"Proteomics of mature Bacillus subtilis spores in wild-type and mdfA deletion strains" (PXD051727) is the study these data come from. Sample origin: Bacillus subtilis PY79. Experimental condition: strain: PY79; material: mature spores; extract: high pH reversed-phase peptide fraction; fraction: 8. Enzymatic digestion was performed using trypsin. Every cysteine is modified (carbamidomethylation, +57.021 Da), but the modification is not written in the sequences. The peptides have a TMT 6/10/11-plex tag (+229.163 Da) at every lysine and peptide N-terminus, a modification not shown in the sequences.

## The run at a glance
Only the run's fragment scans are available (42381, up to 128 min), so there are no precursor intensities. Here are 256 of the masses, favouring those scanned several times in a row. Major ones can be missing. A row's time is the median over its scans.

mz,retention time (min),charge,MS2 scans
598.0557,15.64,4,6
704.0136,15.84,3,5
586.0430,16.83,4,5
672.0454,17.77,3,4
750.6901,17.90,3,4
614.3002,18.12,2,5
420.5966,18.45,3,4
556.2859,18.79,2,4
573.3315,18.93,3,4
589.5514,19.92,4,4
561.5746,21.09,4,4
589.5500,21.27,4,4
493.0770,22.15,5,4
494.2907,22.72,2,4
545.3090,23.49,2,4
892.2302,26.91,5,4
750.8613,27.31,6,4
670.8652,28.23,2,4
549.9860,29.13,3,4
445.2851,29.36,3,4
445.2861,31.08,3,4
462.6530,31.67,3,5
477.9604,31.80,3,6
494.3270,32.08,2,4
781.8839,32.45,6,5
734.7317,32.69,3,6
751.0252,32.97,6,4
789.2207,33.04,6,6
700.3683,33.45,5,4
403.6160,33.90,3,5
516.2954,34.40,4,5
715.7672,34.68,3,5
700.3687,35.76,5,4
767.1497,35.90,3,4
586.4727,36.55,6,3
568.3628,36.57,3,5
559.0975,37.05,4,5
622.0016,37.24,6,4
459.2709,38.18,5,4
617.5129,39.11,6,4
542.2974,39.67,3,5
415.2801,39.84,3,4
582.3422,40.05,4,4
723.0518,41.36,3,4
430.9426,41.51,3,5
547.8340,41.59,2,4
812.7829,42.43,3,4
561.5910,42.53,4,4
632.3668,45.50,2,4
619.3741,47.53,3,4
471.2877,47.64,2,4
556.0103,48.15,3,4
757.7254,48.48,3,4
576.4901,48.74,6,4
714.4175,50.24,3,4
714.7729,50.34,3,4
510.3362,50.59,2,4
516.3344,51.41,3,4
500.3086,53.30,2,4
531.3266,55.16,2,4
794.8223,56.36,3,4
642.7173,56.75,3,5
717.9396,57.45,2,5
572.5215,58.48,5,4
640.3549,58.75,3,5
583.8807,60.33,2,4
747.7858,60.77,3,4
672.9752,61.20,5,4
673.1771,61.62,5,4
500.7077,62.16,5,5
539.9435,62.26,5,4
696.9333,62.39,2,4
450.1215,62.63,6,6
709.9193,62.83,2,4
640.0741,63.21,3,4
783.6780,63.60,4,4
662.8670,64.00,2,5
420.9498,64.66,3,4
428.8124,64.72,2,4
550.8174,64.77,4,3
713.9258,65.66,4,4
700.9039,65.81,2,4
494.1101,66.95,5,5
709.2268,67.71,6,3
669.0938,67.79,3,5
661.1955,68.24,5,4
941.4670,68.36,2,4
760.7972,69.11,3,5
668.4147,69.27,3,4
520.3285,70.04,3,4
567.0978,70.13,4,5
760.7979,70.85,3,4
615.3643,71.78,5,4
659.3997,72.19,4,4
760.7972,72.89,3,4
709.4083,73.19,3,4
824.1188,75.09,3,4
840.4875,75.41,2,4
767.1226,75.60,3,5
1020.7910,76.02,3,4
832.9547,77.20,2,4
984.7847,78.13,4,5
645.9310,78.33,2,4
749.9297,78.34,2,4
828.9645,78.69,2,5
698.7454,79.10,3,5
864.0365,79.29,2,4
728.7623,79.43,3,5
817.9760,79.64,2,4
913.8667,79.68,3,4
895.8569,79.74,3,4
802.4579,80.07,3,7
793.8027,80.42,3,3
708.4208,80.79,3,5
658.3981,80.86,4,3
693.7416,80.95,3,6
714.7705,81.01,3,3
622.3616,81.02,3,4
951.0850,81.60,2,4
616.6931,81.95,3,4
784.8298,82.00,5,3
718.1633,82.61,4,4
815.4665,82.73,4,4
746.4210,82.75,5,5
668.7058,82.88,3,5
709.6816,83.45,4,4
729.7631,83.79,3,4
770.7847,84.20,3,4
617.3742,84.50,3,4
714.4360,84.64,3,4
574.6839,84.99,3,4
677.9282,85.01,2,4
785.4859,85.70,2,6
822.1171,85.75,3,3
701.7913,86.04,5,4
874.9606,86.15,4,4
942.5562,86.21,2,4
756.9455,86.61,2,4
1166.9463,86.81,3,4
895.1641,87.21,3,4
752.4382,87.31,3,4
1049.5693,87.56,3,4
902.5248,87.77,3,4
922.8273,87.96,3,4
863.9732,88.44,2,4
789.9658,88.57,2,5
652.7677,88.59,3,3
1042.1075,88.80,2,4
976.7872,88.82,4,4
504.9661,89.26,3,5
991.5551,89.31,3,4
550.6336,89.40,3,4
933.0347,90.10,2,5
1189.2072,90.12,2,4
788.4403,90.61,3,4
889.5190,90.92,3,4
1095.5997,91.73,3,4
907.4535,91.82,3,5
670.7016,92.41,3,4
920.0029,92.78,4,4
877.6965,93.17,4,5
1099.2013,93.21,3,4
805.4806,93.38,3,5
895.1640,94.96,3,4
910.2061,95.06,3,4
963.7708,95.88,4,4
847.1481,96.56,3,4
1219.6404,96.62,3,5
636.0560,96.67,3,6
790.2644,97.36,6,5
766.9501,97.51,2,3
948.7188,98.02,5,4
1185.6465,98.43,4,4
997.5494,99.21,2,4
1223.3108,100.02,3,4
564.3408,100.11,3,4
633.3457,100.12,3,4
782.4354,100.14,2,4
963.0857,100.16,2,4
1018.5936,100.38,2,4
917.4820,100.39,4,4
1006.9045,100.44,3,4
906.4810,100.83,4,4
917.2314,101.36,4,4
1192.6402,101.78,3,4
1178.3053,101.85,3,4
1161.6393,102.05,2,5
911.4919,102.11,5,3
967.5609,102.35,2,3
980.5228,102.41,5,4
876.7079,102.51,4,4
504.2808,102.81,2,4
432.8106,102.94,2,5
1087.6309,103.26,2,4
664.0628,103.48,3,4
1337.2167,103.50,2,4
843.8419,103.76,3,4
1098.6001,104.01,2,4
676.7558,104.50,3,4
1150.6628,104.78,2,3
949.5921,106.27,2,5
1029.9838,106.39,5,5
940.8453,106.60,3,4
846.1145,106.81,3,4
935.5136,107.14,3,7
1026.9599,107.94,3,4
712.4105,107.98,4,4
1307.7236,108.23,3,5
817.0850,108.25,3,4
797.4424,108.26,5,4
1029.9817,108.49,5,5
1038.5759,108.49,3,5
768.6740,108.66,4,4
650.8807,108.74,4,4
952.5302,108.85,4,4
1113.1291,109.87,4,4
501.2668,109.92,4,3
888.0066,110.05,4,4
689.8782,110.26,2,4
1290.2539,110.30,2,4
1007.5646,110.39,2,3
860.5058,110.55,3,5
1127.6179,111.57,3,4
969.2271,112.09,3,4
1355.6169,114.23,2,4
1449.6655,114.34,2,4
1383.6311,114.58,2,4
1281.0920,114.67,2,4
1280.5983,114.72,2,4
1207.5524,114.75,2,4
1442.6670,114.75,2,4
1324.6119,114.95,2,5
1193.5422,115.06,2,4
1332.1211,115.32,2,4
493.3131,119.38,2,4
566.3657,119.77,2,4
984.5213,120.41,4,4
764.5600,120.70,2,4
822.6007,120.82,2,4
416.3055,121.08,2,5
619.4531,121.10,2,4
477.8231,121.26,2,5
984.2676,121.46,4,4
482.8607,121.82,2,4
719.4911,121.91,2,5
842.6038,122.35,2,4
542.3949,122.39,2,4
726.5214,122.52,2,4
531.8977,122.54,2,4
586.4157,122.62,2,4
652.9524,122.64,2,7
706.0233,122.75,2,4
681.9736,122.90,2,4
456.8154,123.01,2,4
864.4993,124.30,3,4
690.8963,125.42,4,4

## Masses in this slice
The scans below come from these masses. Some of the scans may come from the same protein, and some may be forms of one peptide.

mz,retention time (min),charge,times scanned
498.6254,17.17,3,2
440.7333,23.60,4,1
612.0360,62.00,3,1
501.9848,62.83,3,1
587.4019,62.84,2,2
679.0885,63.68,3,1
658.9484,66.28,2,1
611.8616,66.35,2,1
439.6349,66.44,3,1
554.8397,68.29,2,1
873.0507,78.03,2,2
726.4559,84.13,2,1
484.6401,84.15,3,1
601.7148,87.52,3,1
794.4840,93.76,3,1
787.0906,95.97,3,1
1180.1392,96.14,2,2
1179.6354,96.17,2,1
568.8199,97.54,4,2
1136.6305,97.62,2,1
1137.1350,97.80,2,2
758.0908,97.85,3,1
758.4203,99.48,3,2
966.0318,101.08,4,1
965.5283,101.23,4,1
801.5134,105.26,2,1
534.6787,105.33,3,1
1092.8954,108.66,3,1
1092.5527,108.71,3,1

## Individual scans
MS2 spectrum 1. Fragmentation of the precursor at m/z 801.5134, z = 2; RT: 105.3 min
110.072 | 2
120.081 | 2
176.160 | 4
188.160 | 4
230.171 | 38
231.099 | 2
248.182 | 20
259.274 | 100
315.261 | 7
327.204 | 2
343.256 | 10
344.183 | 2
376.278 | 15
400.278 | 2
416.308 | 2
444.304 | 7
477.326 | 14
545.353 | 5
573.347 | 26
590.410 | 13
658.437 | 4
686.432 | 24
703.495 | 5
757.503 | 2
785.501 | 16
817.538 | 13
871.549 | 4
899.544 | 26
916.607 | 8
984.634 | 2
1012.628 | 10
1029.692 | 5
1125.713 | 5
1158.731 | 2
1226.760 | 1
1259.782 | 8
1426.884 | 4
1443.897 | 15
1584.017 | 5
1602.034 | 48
Call: LTELVNILTK - secure
Fragment matches: 230.171 (whole tag) | 231.099 (internal TE) | 315.261 (a1) | 327.204 (internal LVN) | 343.256 (b1) | 344.183 (internal TEL) | 376.278 (y1) | 416.308 (a2) | 444.304 (b2) | 477.326 (y2) | 545.353 (a3) | 573.347 (b3) | 590.410 (y3) | 658.437 (a4) | 686.432 (b4) | 703.495 (y4) | 757.503 (a5) | 785.501 (b5) | 817.538 (y5) | 871.549 (a6) | 899.544 (b6) | 916.607 (y6) | 984.634 (a7) | 1012.628 (b7) | 1029.692 (y7) | 1125.713 (b8) | 1158.731 (y8) | 1226.760 (b9) | 1259.782 (y9) | 1602.034 (p)

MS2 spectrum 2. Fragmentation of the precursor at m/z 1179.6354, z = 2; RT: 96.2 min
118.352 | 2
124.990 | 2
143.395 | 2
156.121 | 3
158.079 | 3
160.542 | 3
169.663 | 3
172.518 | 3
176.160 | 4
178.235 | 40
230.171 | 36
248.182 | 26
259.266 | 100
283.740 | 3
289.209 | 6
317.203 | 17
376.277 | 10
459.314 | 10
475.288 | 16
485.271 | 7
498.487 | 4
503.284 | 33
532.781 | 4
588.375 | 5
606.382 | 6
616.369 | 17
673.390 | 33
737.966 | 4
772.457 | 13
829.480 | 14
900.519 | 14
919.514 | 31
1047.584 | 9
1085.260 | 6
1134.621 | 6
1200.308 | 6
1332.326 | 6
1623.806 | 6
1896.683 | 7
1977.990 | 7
Call: SWIGVGAFSIQPSEFM(ox)K - secure
Fragment matches: 230.171 (whole tag) | 289.209 (a1) | 317.203 (b1) | 376.277 (y1) | 459.314 (y2-CH4SO) | 475.288 (a2) | 485.271 (b2-H2O) | 503.284 (b2) | 588.375 (a3) | 606.382 (y3-CH4SO) | 616.369 (b3) | 673.390 (b4) | 772.457 (b5) | 829.480 (b6) | 900.519 (b7) | 919.514 (y6-CH4SO) | 1047.584 (b8) | 1134.621 (b9)

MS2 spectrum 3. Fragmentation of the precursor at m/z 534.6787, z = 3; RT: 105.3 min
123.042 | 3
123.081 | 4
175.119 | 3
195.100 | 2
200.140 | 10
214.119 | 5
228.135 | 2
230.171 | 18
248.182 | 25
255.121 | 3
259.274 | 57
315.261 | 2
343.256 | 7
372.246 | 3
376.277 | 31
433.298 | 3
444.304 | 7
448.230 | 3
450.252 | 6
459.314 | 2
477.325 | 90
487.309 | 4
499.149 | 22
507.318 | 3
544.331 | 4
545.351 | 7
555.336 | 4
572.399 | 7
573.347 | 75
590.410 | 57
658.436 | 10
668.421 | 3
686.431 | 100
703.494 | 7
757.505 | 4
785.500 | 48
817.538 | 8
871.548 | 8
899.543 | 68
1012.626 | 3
Same neutral mass as scan 1, in a different charge state and at about the same time. Shared peaks include that scan's b5, b6, b7, y1, y2, y3, y4 and y5.
Call: LTELVNILTK - secure
Fragment matches: 200.140 (internal NI-CO) | 214.119 (internal VN) | 228.135 (internal NI) | 230.171 (whole tag) | 315.261 (a1) | 343.256 (b1) | 376.277 (y1) | 444.304 (b2) | 459.314 (y2-H2O) | 477.325 (y2) | 545.351 (a3) | 555.336 (b3-H2O) | 572.399 (y3-H2O) | 573.347 (b3) | 590.410 (y3) | 658.436 (a4) | 668.421 (b4-H2O) | 686.431 (b4) | 703.494 (y4) | 757.505 (a5) | 785.500 (b5) | 817.538 (y5) | 871.548 (a6) | 899.543 (b6) | 1012.626 (b7)

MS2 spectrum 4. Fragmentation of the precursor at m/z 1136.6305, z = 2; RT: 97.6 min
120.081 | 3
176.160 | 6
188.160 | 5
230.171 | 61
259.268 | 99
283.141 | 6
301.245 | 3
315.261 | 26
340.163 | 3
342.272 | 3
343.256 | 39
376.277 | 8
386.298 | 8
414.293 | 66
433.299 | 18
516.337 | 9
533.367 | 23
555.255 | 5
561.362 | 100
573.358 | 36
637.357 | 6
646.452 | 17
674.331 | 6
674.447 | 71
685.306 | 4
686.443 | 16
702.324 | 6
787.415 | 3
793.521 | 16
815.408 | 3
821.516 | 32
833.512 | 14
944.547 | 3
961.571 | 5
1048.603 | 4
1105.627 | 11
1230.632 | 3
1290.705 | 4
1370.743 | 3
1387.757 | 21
Call: IAFLFPGQGSQFIGM(ox)GK - secure
Fragment matches: 120.081 (imm(F)) | 230.171 (whole tag) | 283.141 (internal PGQ) | 315.261 (a1) | 340.163 (internal PGQG) | 343.256 (b1) | 376.277 (y1) | 386.298 (a2) | 414.293 (b2) | 433.299 (y2) | 516.337 (y3-CH4SO) | 533.367 (a3) | 555.255 (internal PGQGSQ) | 561.362 (b3) | 573.358 (y4-CH4SO) | 637.357 (y4) | 646.452 (a4) | 674.447 (b4) | 686.443 (y5-CH4SO) | 793.521 (a5) | 821.516 (b5) | 833.512 (y6-CH4SO) | 961.571 (y7-CH4SO) | 1048.603 (y8-CH4SO) | 1105.627 (y9-CH4SO) | 1290.705 (y11-CH4SO) | 1387.757 (y12-CH4SO)

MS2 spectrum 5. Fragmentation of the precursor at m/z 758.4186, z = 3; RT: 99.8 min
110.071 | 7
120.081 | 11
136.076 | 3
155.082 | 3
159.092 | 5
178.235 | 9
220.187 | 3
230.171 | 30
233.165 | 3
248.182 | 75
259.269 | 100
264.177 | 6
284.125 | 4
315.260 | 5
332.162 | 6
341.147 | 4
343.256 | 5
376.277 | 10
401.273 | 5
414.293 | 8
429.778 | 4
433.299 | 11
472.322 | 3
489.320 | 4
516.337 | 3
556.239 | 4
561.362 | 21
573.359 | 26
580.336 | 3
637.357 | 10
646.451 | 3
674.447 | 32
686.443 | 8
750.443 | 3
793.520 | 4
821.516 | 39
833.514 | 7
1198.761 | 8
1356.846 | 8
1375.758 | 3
Call: IAFLFPGQGSQFIGM(ox)GK as its M+1 isotope - uncertain; else IAFLFPGQGSQ(deam)FIGM(ox)GK - outside chance; else IAFLFPGQ(deam)GSQFIGM(ox)GK - outside chance
Deamidation and a 13C precursor both add about 1 Da.
Fragment matches (best match): 120.081 (imm(F)) | 230.171 (whole tag) | 315.260 (a1) | 343.256 (b1) | 376.277 (y1) | 414.293 (b2) | 433.299 (y2) | 516.337 (y3-CH4SO) | 561.362 (b3) | 573.359 (y4-CH4SO) | 580.336 (y3) | 637.357 (y4) | 646.451 (a4) | 674.447 (b4) | 686.443 (y5-CH4SO) | 750.443 (y5) | 793.520 (a5) | 821.516 (b5) | 833.514 (y6-CH4SO) | 1375.758 (b11)

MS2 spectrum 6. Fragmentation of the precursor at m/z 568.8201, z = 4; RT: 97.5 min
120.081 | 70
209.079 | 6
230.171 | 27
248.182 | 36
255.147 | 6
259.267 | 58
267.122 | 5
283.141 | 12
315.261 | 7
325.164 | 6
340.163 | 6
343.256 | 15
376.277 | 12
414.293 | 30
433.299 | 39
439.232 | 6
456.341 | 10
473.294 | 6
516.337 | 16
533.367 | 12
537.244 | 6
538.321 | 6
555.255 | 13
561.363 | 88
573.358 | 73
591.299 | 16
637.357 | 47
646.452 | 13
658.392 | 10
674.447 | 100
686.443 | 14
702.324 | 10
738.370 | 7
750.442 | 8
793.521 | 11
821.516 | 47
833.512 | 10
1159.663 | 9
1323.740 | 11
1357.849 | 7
Same neutral mass as scan 4, at another charge and at about the same time. Shared peaks include that scan's b1, b2, b3, b4, b5, y1, y2 and y4.
Call: IAFLFPGQGSQFIGM(ox)GK - secure
Fragment matches: 120.081 (imm(F)) | 230.171 (whole tag) | 283.141 (internal PGQ) | 315.261 (a1) | 340.163 (internal PGQG) | 343.256 (b1) | 376.277 (y1) | 414.293 (b2) | 433.299 (y2) | 516.337 (y3-CH4SO) | 533.367 (a3) | 555.255 (internal PGQGSQ) | 561.363 (b3) | 573.358 (y4-CH4SO) | 637.357 (y4) | 646.452 (a4) | 674.447 (b4) | 686.443 (y5-CH4SO) | 750.442 (y5) | 793.521 (a5) | 821.516 (b5) | 833.512 (y6-CH4SO)

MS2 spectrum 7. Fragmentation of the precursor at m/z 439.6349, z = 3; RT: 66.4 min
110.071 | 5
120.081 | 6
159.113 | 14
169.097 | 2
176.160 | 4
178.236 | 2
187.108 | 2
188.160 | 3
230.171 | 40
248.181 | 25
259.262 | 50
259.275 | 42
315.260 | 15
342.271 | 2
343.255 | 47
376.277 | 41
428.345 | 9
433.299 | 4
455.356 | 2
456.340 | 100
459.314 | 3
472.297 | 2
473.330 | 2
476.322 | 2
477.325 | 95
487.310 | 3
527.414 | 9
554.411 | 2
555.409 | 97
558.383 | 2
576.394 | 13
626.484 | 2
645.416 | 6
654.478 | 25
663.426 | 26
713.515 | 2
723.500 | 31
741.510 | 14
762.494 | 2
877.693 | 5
Call: IIVVSVTK - secure
Fragment matches: 159.113 (internal VS-CO) | 169.097 (internal VS-H2O) | 187.108 (internal VS) | 230.171 (whole tag) | 315.260 (a1) | 343.255 (b1) | 376.277 (y1) | 428.345 (a2) | 456.340 (b2) | 459.314 (y2-H2O) | 477.325 (y2) | 527.414 (a3) | 555.409 (b3) | 558.383 (y3-H2O) | 576.394 (y3) | 626.484 (a4) | 645.416 (y4-H2O) | 654.478 (b4) | 663.426 (y4) | 713.515 (a5) | 723.500 (b5-H2O) | 741.510 (b5) | 762.494 (y5)

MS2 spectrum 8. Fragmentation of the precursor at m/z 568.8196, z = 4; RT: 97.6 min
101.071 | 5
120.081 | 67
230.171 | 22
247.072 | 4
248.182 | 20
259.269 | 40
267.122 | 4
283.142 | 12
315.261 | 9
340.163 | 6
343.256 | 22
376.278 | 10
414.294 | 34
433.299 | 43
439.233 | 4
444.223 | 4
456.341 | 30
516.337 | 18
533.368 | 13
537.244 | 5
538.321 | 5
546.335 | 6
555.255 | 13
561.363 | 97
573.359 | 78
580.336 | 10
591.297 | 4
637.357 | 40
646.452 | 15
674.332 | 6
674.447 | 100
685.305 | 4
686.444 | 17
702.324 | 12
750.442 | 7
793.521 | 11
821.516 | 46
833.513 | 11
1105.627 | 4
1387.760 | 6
Same precursor as scan 6 and at about the same time. The peaks in common include that scan's b2, b3, b4, b5, y1, y2, y4 and y5.
Call: IAFLFPGQGSQFIGM(ox)GK - secure
Fragment matches: 101.071 (imm(Q)) | 120.081 (imm(F)) | 230.171 (whole tag) | 283.142 (internal PGQ) | 315.261 (a1) | 340.163 (internal PGQG) | 343.256 (b1) | 376.278 (y1) | 414.294 (b2) | 433.299 (y2) | 516.337 (y3-CH4SO) | 533.368 (a3) | 555.255 (internal PGQGSQ) | 561.363 (b3) | 573.359 (y4-CH4SO) | 580.336 (y3) | 637.357 (y4) | 646.452 (a4) | 674.447 (b4) | 686.444 (y5-CH4SO) | 750.442 (y5) | 793.521 (a5) | 821.516 (b5) | 833.513 (y6-CH4SO) | 1105.627 (y9-CH4SO) | 1387.760 (y12-CH4SO)

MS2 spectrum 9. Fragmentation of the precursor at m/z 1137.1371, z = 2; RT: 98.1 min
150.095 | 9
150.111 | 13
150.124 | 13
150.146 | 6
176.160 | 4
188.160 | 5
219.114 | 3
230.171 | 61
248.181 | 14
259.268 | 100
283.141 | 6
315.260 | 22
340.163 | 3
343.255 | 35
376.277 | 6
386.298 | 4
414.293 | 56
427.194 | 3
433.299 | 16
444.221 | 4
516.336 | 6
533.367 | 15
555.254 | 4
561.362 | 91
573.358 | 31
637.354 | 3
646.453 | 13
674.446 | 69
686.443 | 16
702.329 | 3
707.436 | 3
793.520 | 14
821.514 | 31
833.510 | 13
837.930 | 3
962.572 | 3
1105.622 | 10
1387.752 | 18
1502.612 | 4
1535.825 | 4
Call: IAFLFPGQGSQFIGM(ox)GK as its M+1 isotope - secure
Fragment matches: 219.114 (internal AF) | 230.171 (whole tag) | 283.141 (internal PGQ) | 315.260 (a1) | 340.163 (internal PGQG) | 343.255 (b1) | 376.277 (y1) | 386.298 (a2) | 414.293 (b2) | 427.194 (internal PGQGS) | 433.299 (y2) | 516.336 (y3-CH4SO) | 533.367 (a3) | 555.254 (internal PGQGSQ) | 561.362 (b3) | 573.358 (y4-CH4SO) | 637.354 (y4) | 646.453 (a4) | 674.446 (b4) | 686.443 (y5-CH4SO) | 793.520 (a5) | 821.514 (b5) | 833.510 (y6-CH4SO) | 1105.622 (y9-CH4SO) | 1387.752 (y12-CH4SO)

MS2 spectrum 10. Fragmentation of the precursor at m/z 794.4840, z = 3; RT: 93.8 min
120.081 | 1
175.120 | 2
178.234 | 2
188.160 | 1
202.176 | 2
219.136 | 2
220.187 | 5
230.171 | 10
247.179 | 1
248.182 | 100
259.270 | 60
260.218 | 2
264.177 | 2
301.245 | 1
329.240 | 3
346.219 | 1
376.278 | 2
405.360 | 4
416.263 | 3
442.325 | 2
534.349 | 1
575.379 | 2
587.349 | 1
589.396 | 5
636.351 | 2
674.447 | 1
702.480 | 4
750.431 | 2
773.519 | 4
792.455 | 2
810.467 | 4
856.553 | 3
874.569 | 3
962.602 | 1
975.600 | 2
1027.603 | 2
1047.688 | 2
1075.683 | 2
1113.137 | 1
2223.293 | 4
Call: unidentified

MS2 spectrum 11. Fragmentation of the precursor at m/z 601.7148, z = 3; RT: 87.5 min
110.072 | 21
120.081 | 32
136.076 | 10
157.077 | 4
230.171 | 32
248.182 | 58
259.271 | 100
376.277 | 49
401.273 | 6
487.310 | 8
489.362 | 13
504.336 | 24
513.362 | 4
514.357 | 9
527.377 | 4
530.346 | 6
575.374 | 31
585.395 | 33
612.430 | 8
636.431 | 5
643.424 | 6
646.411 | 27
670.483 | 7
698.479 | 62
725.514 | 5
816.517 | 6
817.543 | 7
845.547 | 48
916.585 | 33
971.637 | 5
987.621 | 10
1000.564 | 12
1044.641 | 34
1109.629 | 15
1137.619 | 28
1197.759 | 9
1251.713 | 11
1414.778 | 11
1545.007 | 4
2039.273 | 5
Call: unknown

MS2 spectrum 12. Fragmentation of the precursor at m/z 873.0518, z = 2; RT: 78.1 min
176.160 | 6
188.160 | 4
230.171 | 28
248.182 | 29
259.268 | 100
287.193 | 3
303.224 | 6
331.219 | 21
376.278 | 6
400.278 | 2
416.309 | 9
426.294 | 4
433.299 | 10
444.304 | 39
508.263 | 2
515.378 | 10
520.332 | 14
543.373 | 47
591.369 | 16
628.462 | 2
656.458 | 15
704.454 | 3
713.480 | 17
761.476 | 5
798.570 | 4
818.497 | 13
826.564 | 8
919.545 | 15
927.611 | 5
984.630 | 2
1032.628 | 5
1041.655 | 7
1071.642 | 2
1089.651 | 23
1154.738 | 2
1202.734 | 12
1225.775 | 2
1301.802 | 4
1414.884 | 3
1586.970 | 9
Call: TLVIGLTGGIASGK - secure
Fragment matches: 230.171 (whole tag) | 303.224 (a1) | 331.219 (b1) | 376.278 (y1) | 416.309 (a2) | 426.294 (b2-H2O) | 433.299 (y2) | 444.304 (b2) | 515.378 (a3) | 520.332 (y3) | 543.373 (b3) | 591.369 (y4) | 628.462 (a4) | 656.458 (b4) | 704.454 (y5) | 713.480 (b5) | 761.476 (y6) | 798.570 (a6) | 818.497 (y7) | 826.564 (b6) | 919.545 (y8) | 927.611 (b7) | 984.630 (b8) | 1032.628 (y9) | 1041.655 (b9) | 1071.642 (y10-H2O) | 1089.651 (y10) | 1154.738 (b10) | 1202.734 (y11) | 1225.775 (b11) | 1301.802 (y12) | 1414.884 (y13)

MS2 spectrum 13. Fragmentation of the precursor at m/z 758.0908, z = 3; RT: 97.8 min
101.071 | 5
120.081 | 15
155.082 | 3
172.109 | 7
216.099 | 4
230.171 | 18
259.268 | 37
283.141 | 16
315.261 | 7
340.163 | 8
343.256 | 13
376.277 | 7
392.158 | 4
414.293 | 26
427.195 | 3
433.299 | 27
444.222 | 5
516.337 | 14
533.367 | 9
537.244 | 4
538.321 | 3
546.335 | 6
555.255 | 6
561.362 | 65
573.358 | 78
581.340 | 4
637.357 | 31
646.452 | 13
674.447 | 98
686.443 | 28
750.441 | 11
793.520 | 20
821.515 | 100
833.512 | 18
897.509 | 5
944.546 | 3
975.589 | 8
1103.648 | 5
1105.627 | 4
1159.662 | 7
The same neutral mass as scan 6, at another charge and at about the same time. Shared peaks include that scan's b2, b3, b4, b5, y1, y2, y4 and y5.
Call: IAFLFPGQGSQFIGM(ox)GK - secure
Fragment matches: 101.071 (imm(Q)) | 120.081 (imm(F)) | 155.082 (internal PG) | 216.099 (internal SQ) | 230.171 (whole tag) | 283.141 (internal PGQ) | 315.261 (a1) | 340.163 (internal PGQG) | 343.256 (b1) | 376.277 (y1) | 414.293 (b2) | 427.195 (internal PGQGS) | 433.299 (y2) | 516.337 (y3-CH4SO) | 533.367 (a3) | 555.255 (internal PGQGSQ) | 561.362 (b3) | 573.358 (y4-CH4SO) | 637.357 (y4) | 646.452 (a4) | 674.447 (b4) | 686.443 (y5-CH4SO) | 750.441 (y5) | 793.520 (a5) | 821.515 (b5) | 833.512 (y6-CH4SO) | 897.509 (y6) | 975.589 (b7) | 1103.648 (b8) | 1105.627 (y9-CH4SO)

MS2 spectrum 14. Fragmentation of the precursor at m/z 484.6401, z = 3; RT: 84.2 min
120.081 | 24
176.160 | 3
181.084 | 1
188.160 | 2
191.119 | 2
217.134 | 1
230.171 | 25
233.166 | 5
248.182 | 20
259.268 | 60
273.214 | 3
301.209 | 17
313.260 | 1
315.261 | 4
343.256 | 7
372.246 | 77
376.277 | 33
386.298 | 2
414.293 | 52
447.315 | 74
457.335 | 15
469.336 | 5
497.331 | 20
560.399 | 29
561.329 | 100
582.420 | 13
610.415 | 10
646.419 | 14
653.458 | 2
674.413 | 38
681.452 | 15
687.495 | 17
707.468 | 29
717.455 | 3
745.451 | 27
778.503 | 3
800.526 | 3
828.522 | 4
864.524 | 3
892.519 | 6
Call: LAM(ox)IAFLAK - secure
Fragment matches: 120.081 (imm(F)) | 230.171 (whole tag) | 315.261 (a1) | 343.256 (b1) | 376.277 (y1) | 386.298 (a2) | 414.293 (b2) | 447.315 (y2) | 497.331 (b3-CH4SO) | 560.399 (y3) | 561.329 (b3) | 610.415 (b4-CH4SO) | 646.419 (a4) | 674.413 (b4) | 681.452 (b5-CH4SO) | 707.468 (y4) | 717.455 (a5) | 745.451 (b5) | 778.503 (y5) | 828.522 (b6-CH4SO) | 864.524 (a6) | 892.519 (b6)

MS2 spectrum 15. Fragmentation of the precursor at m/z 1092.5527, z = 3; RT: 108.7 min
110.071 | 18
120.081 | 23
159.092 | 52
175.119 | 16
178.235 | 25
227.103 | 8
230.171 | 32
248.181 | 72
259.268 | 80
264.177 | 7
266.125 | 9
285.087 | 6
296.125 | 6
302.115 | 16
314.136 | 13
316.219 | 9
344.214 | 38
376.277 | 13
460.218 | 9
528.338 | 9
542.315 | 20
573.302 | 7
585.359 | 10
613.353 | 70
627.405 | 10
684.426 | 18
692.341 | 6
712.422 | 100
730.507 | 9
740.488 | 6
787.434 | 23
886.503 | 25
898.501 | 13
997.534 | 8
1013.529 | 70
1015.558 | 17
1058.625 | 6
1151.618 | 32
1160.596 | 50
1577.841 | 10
Call: NPTAVWDFWSLSPESLHQVTILM(ox)SDR as its M+1 isotope - favoured; else NPTAVWDFW(ox)SLSPESLHQVTILMSDR as its M+1 isotope - outside chance
The site of the modification is ambiguous.
Fragment matches (best match): 110.071 (imm(H)) | 120.081 (imm(F)) | 159.092 (imm(W)) | 175.119 (y1) | 227.103 (internal PE) | 230.171 (whole tag) | 266.125 (internal HQ) | 296.125 (internal SPE-H2O) | 302.115 (internal WD) | 314.136 (internal SPE) | 316.219 (a1) | 344.214 (b1) | 460.218 (y4-CH4SO) | 542.315 (b3) | 573.302 (y5-CH4SO) | 585.359 (a4) | 613.353 (b4) | 684.426 (a5) | 692.341 (internal PESLHQ) | 712.422 (b5) | 787.434 (y7-CH4SO) | 886.503 (y8-CH4SO) | 898.501 (b6) | 1013.529 (b7) | 1151.618 (y10-CH4SO) | 1160.596 (b8) | 1577.841 (y14-CH4SO)

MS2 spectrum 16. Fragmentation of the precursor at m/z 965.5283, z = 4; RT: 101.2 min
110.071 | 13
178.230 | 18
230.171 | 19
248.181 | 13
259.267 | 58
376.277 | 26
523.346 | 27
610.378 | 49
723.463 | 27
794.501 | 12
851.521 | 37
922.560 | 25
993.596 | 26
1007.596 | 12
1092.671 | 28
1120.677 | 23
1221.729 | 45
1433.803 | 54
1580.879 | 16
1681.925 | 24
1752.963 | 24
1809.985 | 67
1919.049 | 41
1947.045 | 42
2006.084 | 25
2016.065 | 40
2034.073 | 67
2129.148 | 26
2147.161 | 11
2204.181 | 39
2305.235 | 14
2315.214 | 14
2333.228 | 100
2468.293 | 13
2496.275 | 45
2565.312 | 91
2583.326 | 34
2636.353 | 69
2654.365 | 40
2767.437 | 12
Call: FKESGITPDFTAGHSLGEYSALVAAGALSFK - secure
Fragment matches: 110.071 (imm(H)) | 230.171 (whole tag) | 376.277 (y1) | 523.346 (y2) | 610.378 (y3) | 723.463 (y4) | 794.501 (y5) | 851.521 (y6) | 922.560 (y7) | 993.596 (y8) | 1007.596 (b5) | 1092.671 (y9) | 1120.677 (b6) | 1221.729 (b7) | 1433.803 (b9) | 1580.879 (b10) | 1681.925 (b11) | 1752.963 (b12) | 1809.985 (b13) | 1919.049 (a14) | 1947.045 (b14) | 2006.084 (a15) | 2016.065 (b15-H2O) | 2034.073 (b15) | 2129.148 (b16-H2O) | 2147.161 (b16) | 2204.181 (b17) | 2305.235 (a18) | 2315.214 (b18-H2O) | 2333.228 (b18) | 2468.293 (a19) | 2496.275 (b19) | 2565.312 (b20-H2O) | 2583.326 (b20) | 2636.353 (b21-H2O) | 2654.365 (b21) | 2767.437 (b22)

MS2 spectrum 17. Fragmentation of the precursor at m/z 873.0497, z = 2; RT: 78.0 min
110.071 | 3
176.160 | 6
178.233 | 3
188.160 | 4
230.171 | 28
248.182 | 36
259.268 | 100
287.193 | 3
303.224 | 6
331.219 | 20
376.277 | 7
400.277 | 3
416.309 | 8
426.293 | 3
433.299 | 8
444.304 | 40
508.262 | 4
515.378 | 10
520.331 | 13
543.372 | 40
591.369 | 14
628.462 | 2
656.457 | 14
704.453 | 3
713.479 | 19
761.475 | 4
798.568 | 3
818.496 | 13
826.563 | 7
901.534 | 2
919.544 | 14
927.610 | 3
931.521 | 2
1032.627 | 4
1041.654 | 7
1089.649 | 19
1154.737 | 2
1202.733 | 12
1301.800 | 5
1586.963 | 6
Same precursor as scan 12 and at about the same time. Recurring here: scan 12's y5, y6, y7, y8, y9, y10, y11 and y12.
Call: TLVIGLTGGIASGK - secure
Fragment matches: 230.171 (whole tag) | 303.224 (a1) | 331.219 (b1) | 376.277 (y1) | 416.309 (a2) | 426.293 (b2-H2O) | 433.299 (y2) | 444.304 (b2) | 515.378 (a3) | 520.331 (y3) | 543.372 (b3) | 591.369 (y4) | 628.462 (a4) | 656.457 (b4) | 704.453 (y5) | 713.479 (b5) | 761.475 (y6) | 798.568 (a6) | 818.496 (y7) | 826.563 (b6) | 901.534 (y8-H2O) | 919.544 (y8) | 927.610 (b7) | 1032.627 (y9) | 1041.654 (b9) | 1089.649 (y10) | 1154.737 (b10) | 1202.733 (y11) | 1301.800 (y12)

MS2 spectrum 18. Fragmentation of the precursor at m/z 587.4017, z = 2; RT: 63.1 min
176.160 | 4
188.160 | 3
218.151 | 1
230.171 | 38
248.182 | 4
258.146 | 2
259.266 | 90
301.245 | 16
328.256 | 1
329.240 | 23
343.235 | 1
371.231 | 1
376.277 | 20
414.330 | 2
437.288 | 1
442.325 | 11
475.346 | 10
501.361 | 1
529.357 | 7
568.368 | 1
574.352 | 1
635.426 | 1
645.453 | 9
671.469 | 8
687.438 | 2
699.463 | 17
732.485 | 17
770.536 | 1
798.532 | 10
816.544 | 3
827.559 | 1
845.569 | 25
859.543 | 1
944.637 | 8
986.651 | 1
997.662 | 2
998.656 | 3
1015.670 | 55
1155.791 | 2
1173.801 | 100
Call: VLSGLVK - probable
Fragment matches: 230.171 (whole tag) | 258.146 (internal LSG) | 301.245 (a1) | 329.240 (b1) | 371.231 (internal LSGL) | 376.277 (y1) | 414.330 (a2) | 442.325 (b2) | 475.346 (y2) | 501.361 (a3) | 529.357 (b3) | 568.368 (b4-H2O) | 645.453 (y4) | 671.469 (a5) | 699.463 (b5) | 732.485 (y5) | 770.536 (a6) | 798.532 (b6) | 827.559 (y6-H2O) | 845.569 (y6) | 1173.801 (p)

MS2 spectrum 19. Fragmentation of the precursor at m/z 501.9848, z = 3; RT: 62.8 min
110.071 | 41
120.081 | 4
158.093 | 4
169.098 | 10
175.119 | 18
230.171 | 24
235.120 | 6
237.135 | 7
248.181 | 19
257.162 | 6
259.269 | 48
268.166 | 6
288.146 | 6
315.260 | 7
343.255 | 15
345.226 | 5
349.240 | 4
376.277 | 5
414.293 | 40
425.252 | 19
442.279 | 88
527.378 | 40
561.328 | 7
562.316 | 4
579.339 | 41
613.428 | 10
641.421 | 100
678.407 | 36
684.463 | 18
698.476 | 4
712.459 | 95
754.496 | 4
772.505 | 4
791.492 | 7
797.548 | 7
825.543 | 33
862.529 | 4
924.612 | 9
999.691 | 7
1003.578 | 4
Call: LALNAIVHPAVR as its M+1 isotope - secure
Fragment matches: 110.071 (imm(H)) | 158.093 (y1-NH3) | 169.098 (internal PA) | 175.119 (y1) | 230.171 (whole tag) | 235.120 (internal HP) | 237.135 (internal VH) | 257.162 (y2-NH3) | 268.166 (internal PAV) | 315.260 (a1) | 343.255 (b1) | 345.226 (y3) | 414.293 (b2) | 425.252 (y4-NH3) | 442.279 (y4) | 527.378 (b3) | 562.316 (y5-NH3) | 579.339 (y5) | 613.428 (a4) | 641.421 (b4) | 678.407 (y6) | 684.463 (a5) | 712.459 (b5) | 791.492 (y7) | 797.548 (a6) | 825.543 (b6) | 862.529 (y8) | 924.612 (b7)

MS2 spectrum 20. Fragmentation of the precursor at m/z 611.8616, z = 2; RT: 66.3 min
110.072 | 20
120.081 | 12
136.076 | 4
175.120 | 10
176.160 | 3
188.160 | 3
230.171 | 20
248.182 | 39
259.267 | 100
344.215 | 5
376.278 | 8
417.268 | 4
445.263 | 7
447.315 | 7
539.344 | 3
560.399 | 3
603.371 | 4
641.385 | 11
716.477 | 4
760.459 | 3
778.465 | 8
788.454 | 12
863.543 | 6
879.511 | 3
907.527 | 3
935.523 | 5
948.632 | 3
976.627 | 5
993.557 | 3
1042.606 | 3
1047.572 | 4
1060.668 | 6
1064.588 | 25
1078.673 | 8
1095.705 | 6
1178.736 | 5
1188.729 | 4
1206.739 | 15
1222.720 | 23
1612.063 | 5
Call: NTPVFFIR - secure
Fragment matches: 120.081 (imm(F)) | 175.120 (y1) | 230.171 (whole tag) | 344.215 (b1) | 417.268 (a2) | 445.263 (b2) | 641.385 (b4) | 760.459 (a5) | 778.465 (y6) | 788.454 (b5) | 879.511 (y7) | 907.527 (a6) | 935.523 (b6) | 1222.720 (p)

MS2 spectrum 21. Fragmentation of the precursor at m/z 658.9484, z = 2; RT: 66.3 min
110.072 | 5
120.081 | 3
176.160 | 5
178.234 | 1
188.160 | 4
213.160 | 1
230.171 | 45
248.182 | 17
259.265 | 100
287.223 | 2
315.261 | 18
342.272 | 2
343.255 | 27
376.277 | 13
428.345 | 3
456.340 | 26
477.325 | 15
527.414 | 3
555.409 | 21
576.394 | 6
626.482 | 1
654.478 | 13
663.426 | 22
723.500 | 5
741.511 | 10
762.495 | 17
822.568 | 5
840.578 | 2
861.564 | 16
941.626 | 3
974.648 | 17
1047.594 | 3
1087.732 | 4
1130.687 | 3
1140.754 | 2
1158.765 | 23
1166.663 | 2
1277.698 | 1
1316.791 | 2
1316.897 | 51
The same neutral mass as scan 7, at another charge and at about the same time. Recurring here: that scan's b3, b4, b5, y1, y2, y3, y4 and y5.
Call: IIVVSVTK - secure
Fragment matches: 213.160 (internal IV) | 230.171 (whole tag) | 315.261 (a1) | 343.255 (b1) | 376.277 (y1) | 428.345 (a2) | 456.340 (b2) | 477.325 (y2) | 527.414 (a3) | 555.409 (b3) | 576.394 (y3) | 626.482 (a4) | 654.478 (b4) | 663.426 (y4) | 723.500 (b5-H2O) | 741.511 (b5) | 762.495 (y5) | 822.568 (b6-H2O) | 840.578 (b6) | 861.564 (y6) | 941.626 (b7) | 974.648 (y7) | 1316.897 (p)

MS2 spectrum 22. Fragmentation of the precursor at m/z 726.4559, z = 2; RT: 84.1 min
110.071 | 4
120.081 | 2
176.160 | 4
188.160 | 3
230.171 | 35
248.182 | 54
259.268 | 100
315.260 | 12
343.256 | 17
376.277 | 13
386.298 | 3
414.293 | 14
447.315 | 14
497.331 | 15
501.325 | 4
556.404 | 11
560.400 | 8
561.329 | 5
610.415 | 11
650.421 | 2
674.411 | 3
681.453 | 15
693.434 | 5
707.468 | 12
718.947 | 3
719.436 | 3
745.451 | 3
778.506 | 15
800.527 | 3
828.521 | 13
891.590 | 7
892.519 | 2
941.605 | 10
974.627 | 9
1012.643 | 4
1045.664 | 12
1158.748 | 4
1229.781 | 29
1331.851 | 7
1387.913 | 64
Same neutral mass as scan 14, at another charge and at about the same time. Recurring here: that scan's b4, b5, b6, y1, y2, y3, y4 and y5.
Call: LAM(ox)IAFLAK - secure
Fragment matches: 120.081 (imm(F)) | 230.171 (whole tag) | 315.260 (a1) | 343.256 (b1) | 376.277 (y1) | 386.298 (a2) | 414.293 (b2) | 447.315 (y2) | 497.331 (b3-CH4SO) | 560.400 (y3) | 561.329 (b3) | 610.415 (b4-CH4SO) | 674.411 (b4) | 681.453 (b5-CH4SO) | 707.468 (y4) | 745.451 (b5) | 778.506 (y5) | 828.521 (b6-CH4SO) | 891.590 (y6) | 892.519 (b6) | 941.605 (b7-CH4SO) | 974.627 (y7-CH4SO) | 1012.643 (b8-CH4SO) | 1045.664 (y8-CH4SO)

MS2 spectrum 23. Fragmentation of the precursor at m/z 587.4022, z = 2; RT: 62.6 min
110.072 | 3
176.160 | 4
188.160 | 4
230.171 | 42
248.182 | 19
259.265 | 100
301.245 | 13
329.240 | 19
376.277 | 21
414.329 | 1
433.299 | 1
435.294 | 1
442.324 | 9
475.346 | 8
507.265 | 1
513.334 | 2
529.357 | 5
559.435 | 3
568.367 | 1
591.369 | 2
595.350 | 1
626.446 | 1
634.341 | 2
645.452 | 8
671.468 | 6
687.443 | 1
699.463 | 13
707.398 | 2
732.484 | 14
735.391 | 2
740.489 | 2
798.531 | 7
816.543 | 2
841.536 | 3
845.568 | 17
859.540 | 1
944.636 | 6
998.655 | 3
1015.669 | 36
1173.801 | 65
Same precursor as scan 18. The peaks in common include scan 18's b3, b5, b6, y1, y2, y4, y5 and y6.
Call: VLSGLVK - secure
Fragment matches: 230.171 (whole tag) | 301.245 (a1) | 329.240 (b1) | 376.277 (y1) | 414.329 (a2) | 442.324 (b2) | 475.346 (y2) | 529.357 (b3) | 568.367 (b4-H2O) | 645.452 (y4) | 671.468 (a5) | 699.463 (b5) | 732.484 (y5) | 798.531 (b6) | 845.568 (y6) | 1173.801 (p)

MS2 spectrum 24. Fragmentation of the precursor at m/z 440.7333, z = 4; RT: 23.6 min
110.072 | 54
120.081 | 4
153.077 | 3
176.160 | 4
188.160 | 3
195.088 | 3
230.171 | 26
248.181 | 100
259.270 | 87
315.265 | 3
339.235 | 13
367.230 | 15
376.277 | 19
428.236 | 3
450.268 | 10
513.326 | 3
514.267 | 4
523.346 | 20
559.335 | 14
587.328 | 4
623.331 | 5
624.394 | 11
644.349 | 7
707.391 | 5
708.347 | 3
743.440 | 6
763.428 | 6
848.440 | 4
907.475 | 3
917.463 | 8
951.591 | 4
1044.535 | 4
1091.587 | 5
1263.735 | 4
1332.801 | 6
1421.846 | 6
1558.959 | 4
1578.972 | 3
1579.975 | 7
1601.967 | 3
Call: HM(ox)HGFGSHTFK - secure
Fragment matches: 110.072 (imm(H)) | 120.081 (imm(F)) | 230.171 (whole tag) | 339.235 (a1) | 367.230 (b1) | 376.277 (y1) | 450.268 (b2-CH4SO) | 514.267 (b2) | 523.346 (y2) | 587.328 (b3-CH4SO) | 623.331 (a3) | 624.394 (y3) | 644.349 (b4-CH4SO) | 708.347 (b4) | 743.440 (y4-H2O) | 848.440 (b6-CH4SO) | 1091.587 (y8-H2O)

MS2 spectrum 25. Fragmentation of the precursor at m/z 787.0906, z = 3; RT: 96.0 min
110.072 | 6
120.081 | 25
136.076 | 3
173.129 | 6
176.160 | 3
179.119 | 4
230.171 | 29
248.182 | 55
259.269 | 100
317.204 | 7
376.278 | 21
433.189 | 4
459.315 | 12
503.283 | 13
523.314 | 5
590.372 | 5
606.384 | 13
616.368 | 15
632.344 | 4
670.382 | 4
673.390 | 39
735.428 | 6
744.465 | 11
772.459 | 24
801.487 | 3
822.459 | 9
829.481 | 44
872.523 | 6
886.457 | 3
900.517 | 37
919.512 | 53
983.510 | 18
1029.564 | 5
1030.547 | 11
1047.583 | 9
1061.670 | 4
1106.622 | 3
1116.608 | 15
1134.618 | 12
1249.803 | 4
Call: SWIGVGAFSIQPSEFM(ox)K as its M+1 isotope - secure
Fragment matches: 120.081 (imm(F)) | 230.171 (whole tag) | 317.204 (b1) | 376.278 (y1) | 459.315 (y2-CH4SO) | 503.283 (b2) | 523.314 (y2) | 606.384 (y3-CH4SO) | 616.368 (b3) | 670.382 (y3) | 673.390 (b4) | 735.428 (y4-CH4SO) | 744.465 (a5) | 772.459 (b5) | 801.487 (a6) | 822.459 (y5-CH4SO) | 829.481 (b6) | 872.523 (a7) | 886.457 (y5) | 900.517 (b7) | 919.512 (y6-CH4SO) | 983.510 (y6) | 1047.583 (b8) | 1106.622 (a9) | 1116.608 (b9-H2O) | 1134.618 (b9)

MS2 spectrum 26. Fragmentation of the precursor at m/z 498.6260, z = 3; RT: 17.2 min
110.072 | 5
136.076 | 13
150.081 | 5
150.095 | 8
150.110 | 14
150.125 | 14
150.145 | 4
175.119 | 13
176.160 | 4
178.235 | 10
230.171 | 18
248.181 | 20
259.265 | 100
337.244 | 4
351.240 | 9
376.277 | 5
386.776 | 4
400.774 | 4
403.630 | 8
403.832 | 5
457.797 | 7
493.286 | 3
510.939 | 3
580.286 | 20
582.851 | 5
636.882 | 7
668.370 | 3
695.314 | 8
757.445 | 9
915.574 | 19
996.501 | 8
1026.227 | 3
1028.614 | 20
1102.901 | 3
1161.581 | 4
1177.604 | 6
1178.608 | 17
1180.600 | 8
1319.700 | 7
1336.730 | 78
Call: NKVNNYQR - secure
Fragment matches: 136.076 (imm(Y)) | 175.119 (y1) | 230.171 (whole tag) | 351.240 (b2 2+) | 400.774 (b3 2+) | 457.797 (b4 2+) | 580.286 (y4)

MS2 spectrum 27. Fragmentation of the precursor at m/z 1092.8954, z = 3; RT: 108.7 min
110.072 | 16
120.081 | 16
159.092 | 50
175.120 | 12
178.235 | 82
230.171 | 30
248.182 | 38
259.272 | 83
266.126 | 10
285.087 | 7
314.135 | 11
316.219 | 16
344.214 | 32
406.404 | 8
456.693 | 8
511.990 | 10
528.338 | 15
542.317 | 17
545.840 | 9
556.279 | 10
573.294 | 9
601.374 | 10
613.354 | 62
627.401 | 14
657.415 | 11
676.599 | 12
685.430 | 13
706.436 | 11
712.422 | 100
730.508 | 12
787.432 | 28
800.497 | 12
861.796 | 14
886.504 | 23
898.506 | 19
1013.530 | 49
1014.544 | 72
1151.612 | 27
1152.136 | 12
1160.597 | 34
Call: NPTAVWDFWSLSPESLHQVTILM(ox)SDR as its M+2 isotope - favoured; else NPTAVWDFW(ox)SLSPESLHQVTILMSDR as its M+2 isotope - outside chance
The site of the modification is ambiguous.
Fragment matches (best match): 110.072 (imm(H)) | 120.081 (imm(F)) | 159.092 (imm(W)) | 175.120 (y1) | 230.171 (whole tag) | 266.126 (internal HQ) | 314.135 (internal SPE) | 316.219 (a1) | 344.214 (b1) | 542.317 (b3) | 613.354 (b4) | 712.422 (b5) | 787.432 (y7-CH4SO) | 886.504 (y8-CH4SO) | 898.506 (b6) | 1013.530 (b7) | 1160.597 (b8)

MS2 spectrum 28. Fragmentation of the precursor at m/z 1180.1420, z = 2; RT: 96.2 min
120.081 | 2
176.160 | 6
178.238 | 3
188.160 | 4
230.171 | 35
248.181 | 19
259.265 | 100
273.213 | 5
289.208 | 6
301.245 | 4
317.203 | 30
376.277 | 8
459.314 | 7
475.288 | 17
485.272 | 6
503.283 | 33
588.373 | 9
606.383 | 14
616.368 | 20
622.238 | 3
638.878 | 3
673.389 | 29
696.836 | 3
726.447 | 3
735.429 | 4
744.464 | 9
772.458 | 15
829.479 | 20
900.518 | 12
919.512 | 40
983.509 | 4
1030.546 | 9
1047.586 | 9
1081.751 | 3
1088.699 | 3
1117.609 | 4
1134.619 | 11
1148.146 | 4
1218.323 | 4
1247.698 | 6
Call: SWIGVGAFSIQPSEFM(ox)K as its M+1 isotope - probable
Fragment matches: 120.081 (imm(F)) | 230.171 (whole tag) | 289.208 (a1) | 317.203 (b1) | 376.277 (y1) | 459.314 (y2-CH4SO) | 475.288 (a2) | 485.272 (b2-H2O) | 503.283 (b2) | 588.373 (a3) | 606.383 (y3-CH4SO) | 616.368 (b3) | 673.389 (b4) | 735.429 (y4-CH4SO) | 744.464 (a5) | 772.458 (b5) | 829.479 (b6) | 900.518 (b7) | 919.512 (y6-CH4SO) | 983.509 (y6) | 1047.586 (b8) | 1134.619 (b9) | 1247.698 (b10)

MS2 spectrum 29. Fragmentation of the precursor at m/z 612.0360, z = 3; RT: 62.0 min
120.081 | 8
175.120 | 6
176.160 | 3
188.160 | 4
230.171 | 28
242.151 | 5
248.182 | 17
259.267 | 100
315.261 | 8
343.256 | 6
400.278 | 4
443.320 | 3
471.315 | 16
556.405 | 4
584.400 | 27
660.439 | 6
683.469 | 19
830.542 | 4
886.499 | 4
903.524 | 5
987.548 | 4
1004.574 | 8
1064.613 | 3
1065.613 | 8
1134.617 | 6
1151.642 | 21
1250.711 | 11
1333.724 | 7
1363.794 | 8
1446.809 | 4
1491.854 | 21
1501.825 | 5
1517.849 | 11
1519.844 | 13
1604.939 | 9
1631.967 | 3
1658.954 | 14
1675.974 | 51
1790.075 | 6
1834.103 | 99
Call: LGALVFTNEQKR - secure
Fragment matches: 120.081 (imm(F)) | 175.120 (y1) | 230.171 (whole tag) | 242.151 (internal GAL) | 315.261 (a1) | 343.256 (b1) | 400.278 (b2) | 443.320 (a3) | 471.315 (b3) | 556.405 (a4) | 584.400 (b4) | 660.439 (y3) | 683.469 (b5) | 830.542 (b6) | 886.499 (y5-NH3) | 903.524 (y5) | 987.548 (y6-NH3) | 1004.574 (y6) | 1134.617 (y7-NH3) | 1151.642 (y7) | 1250.711 (y8) | 1363.794 (y9) | 1491.854 (y11) | 1834.103 (p)

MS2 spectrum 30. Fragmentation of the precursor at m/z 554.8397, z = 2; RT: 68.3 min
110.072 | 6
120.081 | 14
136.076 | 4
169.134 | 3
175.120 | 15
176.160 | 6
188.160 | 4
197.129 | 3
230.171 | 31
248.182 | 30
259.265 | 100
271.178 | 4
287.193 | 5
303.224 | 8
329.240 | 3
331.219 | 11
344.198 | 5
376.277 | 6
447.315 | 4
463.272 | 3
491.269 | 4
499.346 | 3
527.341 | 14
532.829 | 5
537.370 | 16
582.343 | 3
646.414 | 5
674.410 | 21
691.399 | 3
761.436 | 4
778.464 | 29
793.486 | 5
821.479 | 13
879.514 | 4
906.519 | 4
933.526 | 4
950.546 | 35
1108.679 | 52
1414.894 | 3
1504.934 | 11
Against scan 20, the neutral mass is about 114.04 Da lighter. Recurring here: scan 20's y1 and y6. Moved by the same mass: scan 20's b2 to 331.219 (b1 here), b4 to 527.341 (b3 here), b5 to 674.410 (b4 here), b6 to 821.479 (b5 here).
Call: TPVFFIR - secure
Fragment matches: 120.081 (imm(F)) | 175.120 (y1) | 230.171 (whole tag) | 271.178 (y2-NH3) | 303.224 (a1) | 331.219 (b1) | 344.198 (internal PVF) | 491.269 (internal PVFF) | 499.346 (a3) | 527.341 (b3) | 582.343 (y4) | 646.414 (a4) | 674.410 (b4) | 761.436 (y6-NH3) | 778.464 (y6) | 793.486 (a5) | 821.479 (b5) | 1108.679 (p)

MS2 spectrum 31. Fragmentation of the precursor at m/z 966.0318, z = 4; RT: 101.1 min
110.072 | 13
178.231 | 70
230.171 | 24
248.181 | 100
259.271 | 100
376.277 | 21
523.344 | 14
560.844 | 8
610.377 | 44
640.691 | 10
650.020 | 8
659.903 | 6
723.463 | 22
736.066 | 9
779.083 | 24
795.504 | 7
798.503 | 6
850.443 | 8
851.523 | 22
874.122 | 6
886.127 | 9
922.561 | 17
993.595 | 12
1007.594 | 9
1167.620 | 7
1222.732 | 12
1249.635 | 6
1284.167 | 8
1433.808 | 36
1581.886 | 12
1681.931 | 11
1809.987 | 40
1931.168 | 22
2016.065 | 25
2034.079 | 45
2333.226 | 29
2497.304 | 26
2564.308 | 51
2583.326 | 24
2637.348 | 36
Call: FKESGITPDFTAGHSLGEYSALVAAGALSFK as its M+2 isotope - secure
Fragment matches: 110.072 (imm(H)) | 230.171 (whole tag) | 376.277 (y1) | 523.344 (y2) | 560.844 (b6 2+) | 610.377 (y3) | 723.463 (y4) | 851.523 (y6) | 922.561 (y7) | 993.595 (y8) | 1007.594 (b5) | 1433.808 (b9) | 1681.931 (b11) | 1809.987 (b13) | 2016.065 (b15-H2O) | 2034.079 (b15) | 2333.226 (b18) | 2583.326 (b20) | 2637.348 (b21-NH3)

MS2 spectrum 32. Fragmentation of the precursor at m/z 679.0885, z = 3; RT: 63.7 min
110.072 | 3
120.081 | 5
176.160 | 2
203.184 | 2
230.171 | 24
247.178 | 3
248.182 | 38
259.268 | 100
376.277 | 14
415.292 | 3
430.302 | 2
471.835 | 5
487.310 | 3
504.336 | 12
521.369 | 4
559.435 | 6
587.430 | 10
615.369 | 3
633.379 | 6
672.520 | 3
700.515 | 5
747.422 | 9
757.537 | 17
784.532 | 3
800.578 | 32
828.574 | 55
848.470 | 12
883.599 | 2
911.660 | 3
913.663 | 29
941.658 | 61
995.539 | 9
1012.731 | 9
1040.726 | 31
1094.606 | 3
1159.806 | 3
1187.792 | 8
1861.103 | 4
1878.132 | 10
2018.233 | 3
Call: KLGALVFTNEQK - secure
Fragment matches: 120.081 (imm(F)) | 230.171 (whole tag) | 376.277 (y1) | 487.310 (y2-NH3) | 504.336 (y2) | 559.435 (a1) | 587.430 (b1) | 615.369 (y3-H2O) | 633.379 (y3) | 672.520 (a2) | 700.515 (b2) | 747.422 (y4) | 757.537 (b3) | 800.578 (a4) | 828.574 (b4) | 848.470 (y5) | 913.663 (a5) | 941.658 (b5) | 995.539 (y6) | 1012.731 (a6) | 1040.726 (b6) | 1094.606 (y7) | 1159.806 (a7) | 1187.792 (b7)

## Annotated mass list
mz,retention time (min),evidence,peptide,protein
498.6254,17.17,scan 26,NKVNNYQR,katA
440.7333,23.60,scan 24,HM(ox)HGFGSHTFK,katA
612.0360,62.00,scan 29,LGALVFTNEQKR,coaE
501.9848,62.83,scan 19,LALNAIVHPAVR as its M+1 isotope,coaE
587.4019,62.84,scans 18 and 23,VLSGLVK,fabD
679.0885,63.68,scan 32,KLGALVFTNEQK,coaE
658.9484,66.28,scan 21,IIVVSVTK,coaE
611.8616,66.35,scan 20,NTPVFFIR,katA
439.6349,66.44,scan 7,IIVVSVTK,coaE
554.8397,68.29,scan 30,TPVFFIR,katA
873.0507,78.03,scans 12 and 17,TLVIGLTGGIASGK,coaE
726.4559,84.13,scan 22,LAM(ox)IAFLAK,spoVE
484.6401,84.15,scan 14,LAM(ox)IAFLAK,spoVE
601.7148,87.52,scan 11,unassigned,-
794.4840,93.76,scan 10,unassigned,-
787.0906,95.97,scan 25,SWIGVGAFSIQPSEFM(ox)K as its M+1 isotope,spoVE
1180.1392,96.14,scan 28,SWIGVGAFSIQPSEFM(ox)K as its M+1 isotope,spoVE
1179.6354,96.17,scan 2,SWIGVGAFSIQPSEFM(ox)K,spoVE
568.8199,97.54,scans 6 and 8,IAFLFPGQGSQFIGM(ox)GK,fabD
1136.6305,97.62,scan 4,IAFLFPGQGSQFIGM(ox)GK,fabD
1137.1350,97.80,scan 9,IAFLFPGQGSQFIGM(ox)GK as its M+1 isotope,fabD
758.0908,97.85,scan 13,IAFLFPGQGSQFIGM(ox)GK,fabD
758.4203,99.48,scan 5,IAFLFPGQGSQFIGM(ox)GK as its M+1 isotope (uncertain),fabD
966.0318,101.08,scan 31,FKESGITPDFTAGHSLGEYSALVAAGALSFK as its M+2 isotope,fabD
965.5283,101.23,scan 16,FKESGITPDFTAGHSLGEYSALVAAGALSFK,fabD
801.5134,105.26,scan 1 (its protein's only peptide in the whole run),LTELVNILTK,yjlC (rests on one peptide)
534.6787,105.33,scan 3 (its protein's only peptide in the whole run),LTELVNILTK,yjlC (rests on one peptide)
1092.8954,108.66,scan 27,NPTAVWDFWSLSPESLHQVTILM(ox)SDR as its M+2 isotope (site uncertain),katA
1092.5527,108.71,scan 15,NPTAVWDFWSLSPESLHQVTILM(ox)SDR as its M+1 isotope (site uncertain),katA

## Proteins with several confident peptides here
- Scans 2, 14, 22, 25 and 28: 2 peptides of Stage V sporulation protein E (spoVE, P07373). These scans cover residues 103-128 of its 366 residues.
- Scans 4, 5, 6, 8, 9, 13, 16, 18, 23 and 31: 3 peptides of Malonyl CoA-acyl carrier protein transacylase (fabD, P71019). These scans cover residues 4-20, 77-107 and 280-286 of its 317 residues.
- Scans 7, 12, 17, 19, 21, 29 and 32: 5 peptides of Dephospho-CoA kinase (coaE, O34932). These scans cover residues 2-15, 69-93 and 130-137 of its 197 residues.
- Scans 15, 20, 24, 26, 27 and 30: 5 peptides of Vegetative catalase (katA, P26901). These scans cover residues 128-135, 157-182, 190-200 and 359-366 of its 483 residues.